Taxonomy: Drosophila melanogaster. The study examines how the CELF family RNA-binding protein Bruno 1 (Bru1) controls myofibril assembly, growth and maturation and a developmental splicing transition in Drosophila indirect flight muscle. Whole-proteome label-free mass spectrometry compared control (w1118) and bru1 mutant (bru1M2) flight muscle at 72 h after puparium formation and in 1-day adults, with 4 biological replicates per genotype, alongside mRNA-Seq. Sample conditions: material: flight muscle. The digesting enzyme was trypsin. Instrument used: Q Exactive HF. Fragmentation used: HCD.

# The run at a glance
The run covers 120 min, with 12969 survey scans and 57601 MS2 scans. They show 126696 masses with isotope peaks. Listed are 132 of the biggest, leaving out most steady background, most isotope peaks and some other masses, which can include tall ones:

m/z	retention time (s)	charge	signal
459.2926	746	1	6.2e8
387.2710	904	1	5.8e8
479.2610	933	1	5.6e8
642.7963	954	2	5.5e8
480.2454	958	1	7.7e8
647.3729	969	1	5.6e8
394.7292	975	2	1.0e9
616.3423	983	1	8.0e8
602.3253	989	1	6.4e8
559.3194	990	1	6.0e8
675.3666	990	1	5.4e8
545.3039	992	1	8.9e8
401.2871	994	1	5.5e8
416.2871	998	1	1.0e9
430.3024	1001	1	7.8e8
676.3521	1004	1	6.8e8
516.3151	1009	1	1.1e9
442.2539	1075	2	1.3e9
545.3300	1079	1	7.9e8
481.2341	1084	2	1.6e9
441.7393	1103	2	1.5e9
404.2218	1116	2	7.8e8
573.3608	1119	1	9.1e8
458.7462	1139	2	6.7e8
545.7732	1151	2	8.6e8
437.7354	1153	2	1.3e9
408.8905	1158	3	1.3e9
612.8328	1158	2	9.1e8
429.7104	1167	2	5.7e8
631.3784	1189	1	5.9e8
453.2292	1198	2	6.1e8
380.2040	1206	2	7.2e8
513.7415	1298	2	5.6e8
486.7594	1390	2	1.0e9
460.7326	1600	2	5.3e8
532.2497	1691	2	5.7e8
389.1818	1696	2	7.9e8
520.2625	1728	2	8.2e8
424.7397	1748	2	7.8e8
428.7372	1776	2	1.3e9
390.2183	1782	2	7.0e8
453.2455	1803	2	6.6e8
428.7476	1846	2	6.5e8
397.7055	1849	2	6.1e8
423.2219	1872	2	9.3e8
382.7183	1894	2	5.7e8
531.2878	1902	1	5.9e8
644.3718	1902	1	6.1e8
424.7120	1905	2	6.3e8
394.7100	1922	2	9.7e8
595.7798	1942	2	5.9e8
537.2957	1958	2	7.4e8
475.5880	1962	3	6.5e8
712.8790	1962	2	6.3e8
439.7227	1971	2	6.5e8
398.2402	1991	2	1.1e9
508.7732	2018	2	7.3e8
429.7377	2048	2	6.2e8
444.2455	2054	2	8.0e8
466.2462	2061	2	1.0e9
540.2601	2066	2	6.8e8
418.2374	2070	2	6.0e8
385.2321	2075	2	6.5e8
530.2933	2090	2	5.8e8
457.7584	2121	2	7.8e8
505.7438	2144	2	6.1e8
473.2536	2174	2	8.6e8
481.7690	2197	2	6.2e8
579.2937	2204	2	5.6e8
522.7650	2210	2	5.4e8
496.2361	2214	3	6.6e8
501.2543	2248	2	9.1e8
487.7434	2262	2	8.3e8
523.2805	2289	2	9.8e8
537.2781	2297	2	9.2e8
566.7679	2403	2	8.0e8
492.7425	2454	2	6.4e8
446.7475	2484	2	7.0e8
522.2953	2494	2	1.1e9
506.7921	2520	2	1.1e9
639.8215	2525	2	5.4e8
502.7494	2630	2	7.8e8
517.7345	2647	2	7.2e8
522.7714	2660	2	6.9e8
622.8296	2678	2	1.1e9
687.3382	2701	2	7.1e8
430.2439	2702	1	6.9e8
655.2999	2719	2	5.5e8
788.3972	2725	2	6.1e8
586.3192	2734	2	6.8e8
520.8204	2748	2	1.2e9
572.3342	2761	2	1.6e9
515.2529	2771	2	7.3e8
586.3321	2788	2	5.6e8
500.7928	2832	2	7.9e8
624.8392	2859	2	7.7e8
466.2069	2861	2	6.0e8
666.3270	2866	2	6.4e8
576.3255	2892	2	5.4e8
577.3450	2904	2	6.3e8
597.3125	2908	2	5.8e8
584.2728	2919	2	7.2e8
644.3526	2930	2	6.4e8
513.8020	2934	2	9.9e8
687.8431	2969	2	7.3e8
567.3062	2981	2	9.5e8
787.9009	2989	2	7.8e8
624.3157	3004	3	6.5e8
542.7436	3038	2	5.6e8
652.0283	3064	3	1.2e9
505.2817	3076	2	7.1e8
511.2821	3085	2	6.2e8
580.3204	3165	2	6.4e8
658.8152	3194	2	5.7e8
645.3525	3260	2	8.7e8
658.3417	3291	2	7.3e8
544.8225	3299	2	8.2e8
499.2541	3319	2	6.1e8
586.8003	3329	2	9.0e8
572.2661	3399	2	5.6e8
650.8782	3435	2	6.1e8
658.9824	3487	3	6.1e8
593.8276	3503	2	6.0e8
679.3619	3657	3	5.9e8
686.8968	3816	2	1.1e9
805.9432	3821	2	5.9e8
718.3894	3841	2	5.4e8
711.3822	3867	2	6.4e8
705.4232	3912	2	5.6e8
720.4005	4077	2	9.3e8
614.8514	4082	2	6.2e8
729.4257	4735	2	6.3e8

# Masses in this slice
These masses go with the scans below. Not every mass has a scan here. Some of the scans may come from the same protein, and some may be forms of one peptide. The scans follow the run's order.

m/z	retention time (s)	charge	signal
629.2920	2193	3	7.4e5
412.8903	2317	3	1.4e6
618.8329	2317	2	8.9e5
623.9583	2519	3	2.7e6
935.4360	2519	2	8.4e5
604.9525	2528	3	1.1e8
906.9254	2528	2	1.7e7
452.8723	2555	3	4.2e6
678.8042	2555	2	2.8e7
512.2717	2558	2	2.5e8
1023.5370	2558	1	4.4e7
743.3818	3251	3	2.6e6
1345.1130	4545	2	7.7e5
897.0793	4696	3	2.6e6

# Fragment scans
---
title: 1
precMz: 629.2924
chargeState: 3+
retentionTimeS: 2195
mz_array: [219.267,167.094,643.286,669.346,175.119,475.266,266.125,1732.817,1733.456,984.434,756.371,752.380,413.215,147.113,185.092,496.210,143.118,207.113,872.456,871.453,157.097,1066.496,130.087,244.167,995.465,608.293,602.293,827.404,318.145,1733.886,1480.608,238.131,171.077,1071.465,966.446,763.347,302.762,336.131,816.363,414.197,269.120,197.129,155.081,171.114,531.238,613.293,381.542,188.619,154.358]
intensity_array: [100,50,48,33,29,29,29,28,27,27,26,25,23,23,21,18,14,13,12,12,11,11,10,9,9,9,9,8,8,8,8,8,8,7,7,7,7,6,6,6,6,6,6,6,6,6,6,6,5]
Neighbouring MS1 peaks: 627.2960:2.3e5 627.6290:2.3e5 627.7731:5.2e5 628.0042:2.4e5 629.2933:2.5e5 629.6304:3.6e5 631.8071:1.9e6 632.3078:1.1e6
Call: H[+57.0215]ATEFLANEM[+15.9949]GHSVNR, 0.55 / [+57.0215]-HATEFLANEM[+15.9949]GHSVNR, 0.15
The site of the modification is ambiguous.
From: Glycerol-3-phosphate dehydrogenase (Gpo1, Q7K569), if the peptide is right
Labelled peaks (best match): {"167.09": "a1", "643.29": "b5", "669.35": "y6", "175.12": "y1", "475.27": "y4", "266.13": "b2", "756.37": "b6", "752.38": "y7-64", "496.21": "b4", "995.47": "y9-64", "827.40": "b7", "1480.61": "b13-18", "238.13": "y4(2+)", "613.29": "y11-18(2+)"}

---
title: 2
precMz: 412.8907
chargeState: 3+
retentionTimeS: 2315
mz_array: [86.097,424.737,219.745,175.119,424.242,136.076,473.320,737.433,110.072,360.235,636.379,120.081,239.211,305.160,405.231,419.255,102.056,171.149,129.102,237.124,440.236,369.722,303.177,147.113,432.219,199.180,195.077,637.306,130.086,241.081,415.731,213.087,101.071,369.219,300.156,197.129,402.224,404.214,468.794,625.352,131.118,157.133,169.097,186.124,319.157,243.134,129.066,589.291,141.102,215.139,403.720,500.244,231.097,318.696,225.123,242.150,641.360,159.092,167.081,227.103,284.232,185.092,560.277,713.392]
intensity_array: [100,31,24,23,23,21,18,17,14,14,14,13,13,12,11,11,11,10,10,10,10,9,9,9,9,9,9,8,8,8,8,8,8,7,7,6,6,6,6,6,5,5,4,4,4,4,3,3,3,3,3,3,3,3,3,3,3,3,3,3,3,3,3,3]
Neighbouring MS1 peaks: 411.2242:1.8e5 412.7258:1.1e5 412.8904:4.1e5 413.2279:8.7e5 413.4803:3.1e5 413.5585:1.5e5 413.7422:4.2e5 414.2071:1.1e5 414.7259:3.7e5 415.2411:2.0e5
Call: EEIQTYIK[+57.0215]R, 0.90
From: Glycerol-3-phosphate dehydrogenase (Gpo1, Q7K569)
Labelled peaks: {"86.10": "Imm-L/I", "424.74": "y6-17(2+)", "175.12": "y1", "424.24": "y6-18(2+)", "136.08": "Imm-Y", "473.32": "y3", "737.43": "y5", "360.24": "y2", "636.38": "y4", "102.06": "a1", "241.08": "b2-18", "101.07": "Imm-Q", "369.22": "y5(2+)", "243.13": "int. EI", "215.14": "int. EI-28", "231.10": "a2", "318.70": "y4(2+)", "225.12": "int. EI-18", "242.15": "int. IQ"}

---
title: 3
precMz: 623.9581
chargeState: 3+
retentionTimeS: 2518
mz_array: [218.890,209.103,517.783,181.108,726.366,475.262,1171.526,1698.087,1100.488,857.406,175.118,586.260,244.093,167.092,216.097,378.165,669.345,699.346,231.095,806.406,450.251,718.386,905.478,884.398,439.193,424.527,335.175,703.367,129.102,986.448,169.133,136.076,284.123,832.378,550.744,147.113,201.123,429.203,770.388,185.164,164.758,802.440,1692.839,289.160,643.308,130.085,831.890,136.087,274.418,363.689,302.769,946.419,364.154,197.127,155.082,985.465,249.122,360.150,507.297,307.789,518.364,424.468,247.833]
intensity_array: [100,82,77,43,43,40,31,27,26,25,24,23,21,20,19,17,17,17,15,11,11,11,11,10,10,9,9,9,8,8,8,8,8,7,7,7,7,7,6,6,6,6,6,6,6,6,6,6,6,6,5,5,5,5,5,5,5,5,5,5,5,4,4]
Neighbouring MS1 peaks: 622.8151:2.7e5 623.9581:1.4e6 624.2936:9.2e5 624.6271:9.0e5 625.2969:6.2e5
Call: HATEFLANEMGH[+57.0215]SVNR, 0.90
From: Glycerol-3-phosphate dehydrogenase (Gpo1, Q7K569)
Labelled peaks: {"209.10": "b2", "181.11": "a2", "726.37": "y6", "475.26": "y4", "1171.53": "y10", "1100.49": "y9", "857.41": "y7", "175.12": "y1", "586.26": "b5", "244.09": "int. NE", "216.10": "int. NE-28", "378.17": "int. TEF", "669.35": "y5", "699.35": "b6", "231.10": "int. TE", "439.19": "b4", "335.18": "y5(2+)", "986.45": "y8", "550.74": "y9(2+)", "429.20": "y7(2+)", "770.39": "b7", "289.16": "y2", "363.69": "y6(2+)"}

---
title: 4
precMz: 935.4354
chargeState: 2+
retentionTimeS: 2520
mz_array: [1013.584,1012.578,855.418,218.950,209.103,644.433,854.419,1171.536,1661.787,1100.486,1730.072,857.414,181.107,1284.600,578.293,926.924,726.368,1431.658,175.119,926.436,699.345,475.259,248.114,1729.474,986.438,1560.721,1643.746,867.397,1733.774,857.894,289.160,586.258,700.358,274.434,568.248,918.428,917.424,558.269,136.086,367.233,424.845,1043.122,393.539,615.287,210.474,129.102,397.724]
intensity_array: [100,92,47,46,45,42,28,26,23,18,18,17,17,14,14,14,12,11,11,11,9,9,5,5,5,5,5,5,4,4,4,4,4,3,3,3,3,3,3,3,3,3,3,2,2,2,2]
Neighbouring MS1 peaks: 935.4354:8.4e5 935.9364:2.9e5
Same neutral mass as scan 3, in a different charge state and at about the same time. Shared peaks include scan 3's y1, y2, y4, y6, y7, y8, y9 and y10.
Call: HATEFLANEMGH[+57.0215]SVNR, 0.75
From: Glycerol-3-phosphate dehydrogenase (Gpo1, Q7K569), if the peptide is right
Labelled peaks: {"209.10": "b2", "1171.54": "y10", "1661.79": "y14", "1100.49": "y9", "857.41": "y7", "181.11": "a2", "1284.60": "y11", "926.92": "precursor-17(2+)", "726.37": "y6", "1431.66": "y12", "175.12": "y1", "926.44": "precursor-18(2+)", "699.35": "b6", "475.26": "y4", "986.44": "y8", "1560.72": "y13", "1643.75": "y14-18", "867.40": "b8-17", "857.89": "y15-18(2+)", "289.16": "y2", "586.26": "b5", "568.25": "b5-18", "558.27": "a5"}

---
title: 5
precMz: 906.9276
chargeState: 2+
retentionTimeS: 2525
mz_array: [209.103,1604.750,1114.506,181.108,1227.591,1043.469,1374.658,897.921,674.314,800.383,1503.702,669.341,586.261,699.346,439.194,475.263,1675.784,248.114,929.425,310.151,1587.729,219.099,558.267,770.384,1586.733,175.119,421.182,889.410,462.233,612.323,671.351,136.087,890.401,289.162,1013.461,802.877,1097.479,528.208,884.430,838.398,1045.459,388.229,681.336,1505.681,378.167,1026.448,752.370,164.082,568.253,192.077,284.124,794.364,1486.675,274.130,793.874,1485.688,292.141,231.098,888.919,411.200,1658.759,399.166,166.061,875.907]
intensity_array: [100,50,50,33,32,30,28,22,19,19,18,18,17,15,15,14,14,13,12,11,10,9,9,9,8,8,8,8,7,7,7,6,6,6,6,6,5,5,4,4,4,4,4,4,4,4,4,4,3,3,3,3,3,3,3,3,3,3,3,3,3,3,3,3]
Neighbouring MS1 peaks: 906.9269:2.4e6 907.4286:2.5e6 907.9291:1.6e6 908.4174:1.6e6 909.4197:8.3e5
Relative to scan 3, this peptide measures about 57.01 Da lighter. The peaks in common include that scan's b2, b4, b5, b6, b7, y1, y2 and y4. Shifted by that mass: scan 3's y5 to 612.32, y6 to 669.34, y7 to 800.38, y8 to 929.43, y9 to 1043.47.
Call: HATEFLANEMGHSVNR, 0.99
From: Glycerol-3-phosphate dehydrogenase (Gpo1, Q7K569)
Labelled peaks: {"209.10": "b2", "1604.75": "y14", "1114.51": "y10", "181.11": "a2", "1227.59": "y11", "1043.47": "y9", "1374.66": "y12", "897.92": "precursor-18(2+)", "800.38": "y7", "1503.70": "y13", "669.34": "y6", "586.26": "b5", "699.35": "b6", "439.19": "b4", "475.26": "y4", "1675.78": "y15", "929.43": "y8", "310.15": "b3", "1587.73": "y14-17", "558.27": "a5", "770.38": "b7", "1586.73": "y14-18", "175.12": "y1", "421.18": "b4-18", "612.32": "y5", "671.35": "a6", "289.16": "y2", "1013.46": "b9", "802.88": "y14(2+)", "1097.48": "y10-17", "884.43": "b8", "838.40": "y15(2+)", "388.23": "y3", "681.34": "b6-18", "378.17": "int. TEF", "1026.45": "y9-17", "752.37": "b7-18", "568.25": "b5-18", "794.36": "y14-17(2+)", "1486.68": "y13-17", "793.87": "y14-18(2+)", "1485.69": "y13-18", "292.14": "b3-18", "231.10": "int. TE", "411.20": "a4", "1658.76": "y15-17"}

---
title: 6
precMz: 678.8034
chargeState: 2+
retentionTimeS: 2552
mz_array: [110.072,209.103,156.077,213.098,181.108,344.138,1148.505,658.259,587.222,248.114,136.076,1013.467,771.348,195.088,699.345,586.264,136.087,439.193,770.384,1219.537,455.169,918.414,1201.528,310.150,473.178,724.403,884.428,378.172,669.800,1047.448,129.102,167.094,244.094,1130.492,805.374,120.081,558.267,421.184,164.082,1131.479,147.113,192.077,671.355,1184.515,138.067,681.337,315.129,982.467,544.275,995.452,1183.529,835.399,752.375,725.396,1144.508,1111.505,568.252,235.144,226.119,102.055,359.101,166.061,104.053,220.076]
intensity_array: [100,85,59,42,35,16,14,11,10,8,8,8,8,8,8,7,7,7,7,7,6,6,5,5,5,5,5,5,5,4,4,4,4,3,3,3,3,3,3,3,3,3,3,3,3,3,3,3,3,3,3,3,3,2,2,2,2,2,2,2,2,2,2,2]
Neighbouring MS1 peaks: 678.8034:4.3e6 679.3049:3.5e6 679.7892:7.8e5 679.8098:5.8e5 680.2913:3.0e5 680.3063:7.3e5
Against scan 5, the neutral mass is about 456.25 Da lighter. The peaks in common include scan 5's b2, b3, b4, b5, b6, b7, b8 and b9. Shifted by that mass: scan 5's y5 to 156.08 (y1 here), y6 to 213.10 (y2 here), y7 to 344.14 (y3 here), y8 to 473.18 (y4 here), y9 to 587.22 (y5 here).
Call: HATEFLANEMGH, 0.99
From: Glycerol-3-phosphate dehydrogenase (Gpo1, Q7K569)
Labelled peaks: {"110.07": "Imm-H", "209.10": "b2", "156.08": "y1", "213.10": "y2", "181.11": "a2", "344.14": "y3", "1148.51": "y10", "658.26": "y6", "587.22": "y5", "1013.47": "b9", "771.35": "y7", "195.09": "y2-18", "699.35": "b6", "586.26": "b5", "439.19": "b4", "770.38": "b7", "1219.54": "y11", "455.17": "y4-18", "918.41": "y8", "1201.53": "b11", "310.15": "b3", "473.18": "y4", "884.43": "b8", "669.80": "precursor-18(2+)", "1047.45": "y9", "244.09": "int. NE", "1130.49": "y10-18", "120.08": "Imm-F", "558.27": "a5", "421.18": "b4-18", "1131.48": "y10-17", "671.36": "a6", "1184.52": "b11-17", "138.07": "y1-18", "681.34": "b6-18", "315.13": "int. ANE", "995.45": "b9-18", "1183.53": "b11-18", "752.38": "b7-18", "1144.51": "b10", "568.25": "b5-18", "102.06": "Imm-E", "104.05": "Imm-M"}

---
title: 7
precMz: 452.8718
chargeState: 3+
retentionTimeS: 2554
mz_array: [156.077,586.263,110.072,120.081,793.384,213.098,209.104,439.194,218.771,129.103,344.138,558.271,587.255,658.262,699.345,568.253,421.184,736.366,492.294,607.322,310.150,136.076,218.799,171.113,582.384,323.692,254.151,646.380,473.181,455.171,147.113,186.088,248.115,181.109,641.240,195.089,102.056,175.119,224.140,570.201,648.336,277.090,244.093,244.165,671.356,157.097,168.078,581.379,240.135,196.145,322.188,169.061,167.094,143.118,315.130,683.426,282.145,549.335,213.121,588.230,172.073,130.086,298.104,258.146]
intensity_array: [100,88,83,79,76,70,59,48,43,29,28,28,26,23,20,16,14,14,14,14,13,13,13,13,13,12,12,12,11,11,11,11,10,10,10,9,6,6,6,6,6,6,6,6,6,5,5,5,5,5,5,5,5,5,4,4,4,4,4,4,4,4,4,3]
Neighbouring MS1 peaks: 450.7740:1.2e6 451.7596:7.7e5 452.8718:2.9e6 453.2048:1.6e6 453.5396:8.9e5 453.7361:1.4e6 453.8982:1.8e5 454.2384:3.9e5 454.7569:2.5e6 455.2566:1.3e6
Same neutral mass as scan 6, at another charge and at about the same time. Shared peaks include scan 6's b4, b5, b6, y1, y2, y3, y4 and y6.
Call: HATEFLANEMGH, 0.99
From: Glycerol-3-phosphate dehydrogenase (Gpo1, Q7K569)
Labelled peaks: {"156.08": "y1", "586.26": "b5", "110.07": "Imm-H", "120.08": "Imm-F", "213.10": "y2", "209.10": "b2", "439.19": "b4", "344.14": "y3", "558.27": "a5", "658.26": "y6", "699.35": "b6", "568.25": "b5-18", "421.18": "b4-18", "310.15": "b3", "473.18": "y4", "455.17": "y4-18", "186.09": "int. AN", "181.11": "a2", "641.24": "y6-17", "195.09": "y2-18", "102.06": "Imm-E", "570.20": "y5-17", "244.09": "int. NE", "671.36": "a6", "315.13": "int. ANE"}

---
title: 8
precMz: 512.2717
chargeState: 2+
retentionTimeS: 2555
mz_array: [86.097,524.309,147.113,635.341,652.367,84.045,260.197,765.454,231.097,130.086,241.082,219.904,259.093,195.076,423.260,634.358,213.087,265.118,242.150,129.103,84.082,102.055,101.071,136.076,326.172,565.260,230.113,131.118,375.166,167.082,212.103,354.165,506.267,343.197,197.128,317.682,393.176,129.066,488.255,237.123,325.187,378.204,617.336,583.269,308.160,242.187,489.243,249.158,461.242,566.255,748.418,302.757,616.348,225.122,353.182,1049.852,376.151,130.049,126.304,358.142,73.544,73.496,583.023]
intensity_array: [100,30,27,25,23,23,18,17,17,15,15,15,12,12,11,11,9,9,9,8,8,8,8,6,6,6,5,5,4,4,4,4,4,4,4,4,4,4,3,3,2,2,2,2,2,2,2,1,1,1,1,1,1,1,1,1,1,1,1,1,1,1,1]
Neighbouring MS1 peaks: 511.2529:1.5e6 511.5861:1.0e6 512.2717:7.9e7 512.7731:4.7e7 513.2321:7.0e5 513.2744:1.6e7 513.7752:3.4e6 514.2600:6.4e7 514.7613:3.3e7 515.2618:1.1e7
Relative to scan 2, the neutral mass is about 213.12 Da lighter. Moved by the same mass: that scan's y2 to 147.11 (y1 here), y3 to 260.20 (y2 here), y4 to 423.26 (y3 here), y5 to 524.31 (y4 here).
Call: EEIQTYIK, 0.99
From: Glycerol-3-phosphate dehydrogenase (Gpo1, Q7K569)
Labelled peaks: {"86.10": "Imm-L/I", "524.31": "y4", "147.11": "y1", "635.34": "y5-17", "652.37": "y5", "84.05": "Imm-E-18", "260.20": "y2", "765.45": "y6", "231.10": "a2", "130.09": "y1-17", "241.08": "b2-18", "259.09": "b2", "423.26": "y3", "634.36": "y5-18", "265.12": "int. TY", "242.15": "int. IQ", "129.10": "y1-18", "84.08": "Imm-K-17", "102.06": "a1", "101.07": "Imm-Q", "136.08": "Imm-Y", "230.11": "int. QT", "375.17": "int. QTY-18", "212.10": "int. QT-18", "354.17": "b3-18", "343.20": "int. IQT", "317.68": "y5-18(2+)", "393.18": "int. QTY", "237.12": "int. TY-28", "325.19": "int. IQT-18", "378.20": "int. TYI", "583.27": "b5-18", "242.19": "y2-18", "748.42": "y6-17"}

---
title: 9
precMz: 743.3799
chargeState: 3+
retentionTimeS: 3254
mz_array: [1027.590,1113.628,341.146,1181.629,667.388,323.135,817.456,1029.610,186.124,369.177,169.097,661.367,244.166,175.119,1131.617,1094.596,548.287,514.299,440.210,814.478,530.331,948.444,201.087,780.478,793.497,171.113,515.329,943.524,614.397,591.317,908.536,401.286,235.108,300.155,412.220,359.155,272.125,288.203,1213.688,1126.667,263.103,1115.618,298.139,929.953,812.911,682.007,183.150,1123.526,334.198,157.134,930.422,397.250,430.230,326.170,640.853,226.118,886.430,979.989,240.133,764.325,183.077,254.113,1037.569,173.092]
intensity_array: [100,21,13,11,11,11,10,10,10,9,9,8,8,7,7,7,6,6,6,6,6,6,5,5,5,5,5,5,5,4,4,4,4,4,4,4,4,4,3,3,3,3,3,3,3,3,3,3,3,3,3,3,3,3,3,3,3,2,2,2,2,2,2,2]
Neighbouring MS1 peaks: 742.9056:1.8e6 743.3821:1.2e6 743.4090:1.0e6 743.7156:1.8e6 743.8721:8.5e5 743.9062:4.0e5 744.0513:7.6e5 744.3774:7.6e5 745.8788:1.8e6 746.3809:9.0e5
Call: ALK[+57.0215]SFGDGDVSGEQLHEILR, 0.45 / [+57.0215]-ALKSFGDGDVSGEQLHEILR, 0.25
The site of the modification is ambiguous.
From: Glycerol-3-phosphate dehydrogenase (Gpo1, Q7K569), if the peptide is right
Labelled peaks (best match): {"1181.63": "y10", "667.39": "y5", "661.37": "b6", "175.12": "y1", "1094.60": "y9", "530.33": "y4", "948.44": "b9", "780.48": "y6", "591.32": "y10(2+)", "908.54": "y7", "401.29": "y3", "359.16": "int. GDVS", "272.13": "int. GDV", "288.20": "y2", "929.95": "y17(2+)", "682.01": "y18(3+)", "334.20": "y5(2+)", "157.13": "a2", "640.85": "y11(2+)", "886.43": "y16(2+)", "1037.57": "y8"}

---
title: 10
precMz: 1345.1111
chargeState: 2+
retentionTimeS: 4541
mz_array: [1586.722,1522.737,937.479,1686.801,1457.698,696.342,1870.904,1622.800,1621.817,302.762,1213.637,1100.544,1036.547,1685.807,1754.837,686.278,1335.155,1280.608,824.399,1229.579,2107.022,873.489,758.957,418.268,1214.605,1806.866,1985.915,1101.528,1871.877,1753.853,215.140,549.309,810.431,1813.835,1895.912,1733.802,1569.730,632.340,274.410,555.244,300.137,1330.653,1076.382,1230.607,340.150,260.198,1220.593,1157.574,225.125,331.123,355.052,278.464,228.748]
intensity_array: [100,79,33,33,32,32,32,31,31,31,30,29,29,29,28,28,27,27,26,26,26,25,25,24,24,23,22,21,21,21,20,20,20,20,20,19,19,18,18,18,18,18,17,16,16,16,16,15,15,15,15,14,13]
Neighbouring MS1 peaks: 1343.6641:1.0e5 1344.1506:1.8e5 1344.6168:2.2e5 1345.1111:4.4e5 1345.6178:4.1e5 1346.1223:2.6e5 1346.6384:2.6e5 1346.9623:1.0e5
Call: EIDTNMN[+0.9840]GQVELDEYLQM[+15.9949]MSAIK, 0.80 / EIDTNMNGQ[+0.9840]VELDEYLQM[+15.9949]MSAIK, 0.10
From: Glycerol-3-phosphate dehydrogenase (Gpo1, Q7K569)
Labelled peaks (best match): {"1586.72": "y13", "1522.74": "y13-64", "937.48": "y8", "1686.80": "y14 iso1", "1457.70": "y12", "696.34": "y6", "1870.90": "y16", "1621.82": "y14-64", "1100.54": "y9", "1036.55": "y9-64", "1685.81": "y14", "686.28": "b6-18", "1280.61": "y22(2+)", "824.40": "y7", "1229.58": "y10", "873.49": "y8-64", "418.27": "y4", "1985.92": "y17", "215.14": "a2", "549.31": "y5", "1813.84": "y15", "1569.73": "y13-17", "632.34": "y6-64", "555.24": "b5-18", "340.15": "b3-18", "260.20": "y2", "225.13": "b2-18", "331.12": "int. DTN"}

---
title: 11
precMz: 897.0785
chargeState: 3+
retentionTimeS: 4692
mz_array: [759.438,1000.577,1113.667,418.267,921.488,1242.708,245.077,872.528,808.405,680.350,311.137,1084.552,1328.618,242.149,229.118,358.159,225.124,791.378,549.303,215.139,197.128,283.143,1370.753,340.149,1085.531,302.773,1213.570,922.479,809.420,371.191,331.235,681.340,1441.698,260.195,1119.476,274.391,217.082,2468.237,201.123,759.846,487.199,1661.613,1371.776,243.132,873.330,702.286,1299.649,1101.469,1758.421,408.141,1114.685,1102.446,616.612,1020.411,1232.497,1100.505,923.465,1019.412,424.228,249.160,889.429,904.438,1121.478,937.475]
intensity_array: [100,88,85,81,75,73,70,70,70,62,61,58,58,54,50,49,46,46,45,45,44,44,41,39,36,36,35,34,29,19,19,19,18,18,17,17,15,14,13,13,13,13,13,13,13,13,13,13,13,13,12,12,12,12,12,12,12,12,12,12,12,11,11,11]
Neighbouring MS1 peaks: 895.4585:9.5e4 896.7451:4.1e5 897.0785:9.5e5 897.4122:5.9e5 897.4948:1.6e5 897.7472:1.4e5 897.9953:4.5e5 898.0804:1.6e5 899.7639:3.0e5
Call: EIDTNM[+15.9949]NGQVELDEYLQMMSAIK via the M+1 peak, 0.85 / EIDTNM[+15.9949]N[+0.9840]GQVELDEYLQMMSAIK, 0.10
Deamidation and a 13C precursor both add about 1 Da.
From: Glycerol-3-phosphate dehydrogenase (Gpo1, Q7K569)
Labelled peaks (best match): {"418.27": "y4", "921.49": "y8", "808.41": "y7", "680.35": "y6", "1084.55": "y9", "1328.62": "y11", "358.16": "b3", "225.12": "b2-18", "791.38": "y7-17", "549.30": "y5", "215.14": "a2", "340.15": "b3-18", "331.24": "y3", "1441.70": "y12", "260.20": "y2", "201.12": "y4-17(2+)", "487.20": "int. ELDE", "243.13": "b2", "873.33": "b8-18", "702.29": "b6-18", "1101.47": "b10-17", "408.14": "int. DEY", "1020.41": "b9 iso1", "1019.41": "b9"}

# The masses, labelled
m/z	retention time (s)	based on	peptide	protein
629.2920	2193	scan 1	H[+57.0215]ATEFLANEM[+15.9949]GHSVNR (uncertain)	Gpo1, if the peptide is right
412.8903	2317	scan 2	EEIQTYIK[+57.0215]R	Gpo1
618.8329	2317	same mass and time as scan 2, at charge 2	EEIQTYIK[+57.0215]R	Gpo1
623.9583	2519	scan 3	HATEFLANEMGH[+57.0215]SVNR	Gpo1
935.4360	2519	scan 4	HATEFLANEMGH[+57.0215]SVNR (uncertain)	Gpo1, if the peptide is right
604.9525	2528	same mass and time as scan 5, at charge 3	HATEFLANEMGHSVNR	Gpo1
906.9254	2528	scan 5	HATEFLANEMGHSVNR	Gpo1
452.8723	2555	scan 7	HATEFLANEMGH	Gpo1
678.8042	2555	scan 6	HATEFLANEMGH	Gpo1
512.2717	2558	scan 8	EEIQTYIK	Gpo1
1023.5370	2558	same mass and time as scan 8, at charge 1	EEIQTYIK	Gpo1
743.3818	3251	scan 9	ALK[+57.0215]SFGDGDVSGEQLHEILR (only a guess)	Gpo1, if the peptide is right
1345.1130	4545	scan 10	EIDTNMN[+0.9840]GQVELDEYLQM[+15.9949]MSAIK (uncertain)	Gpo1
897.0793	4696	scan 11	EIDTNM[+15.9949]NGQVELDEYLQMMSAIK via the M+1 peak	Gpo1

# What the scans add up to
- Scans 2, 3, 5, 6, 7, 8, 10 and 11: 5 peptides of Glycerol-3-phosphate dehydrogenase (Gpo1, Q7K569). These scans cover residues 589-604, 617-625 and 665-687 of its 724 residues. Scans 1, 4 and 9 may belong here too.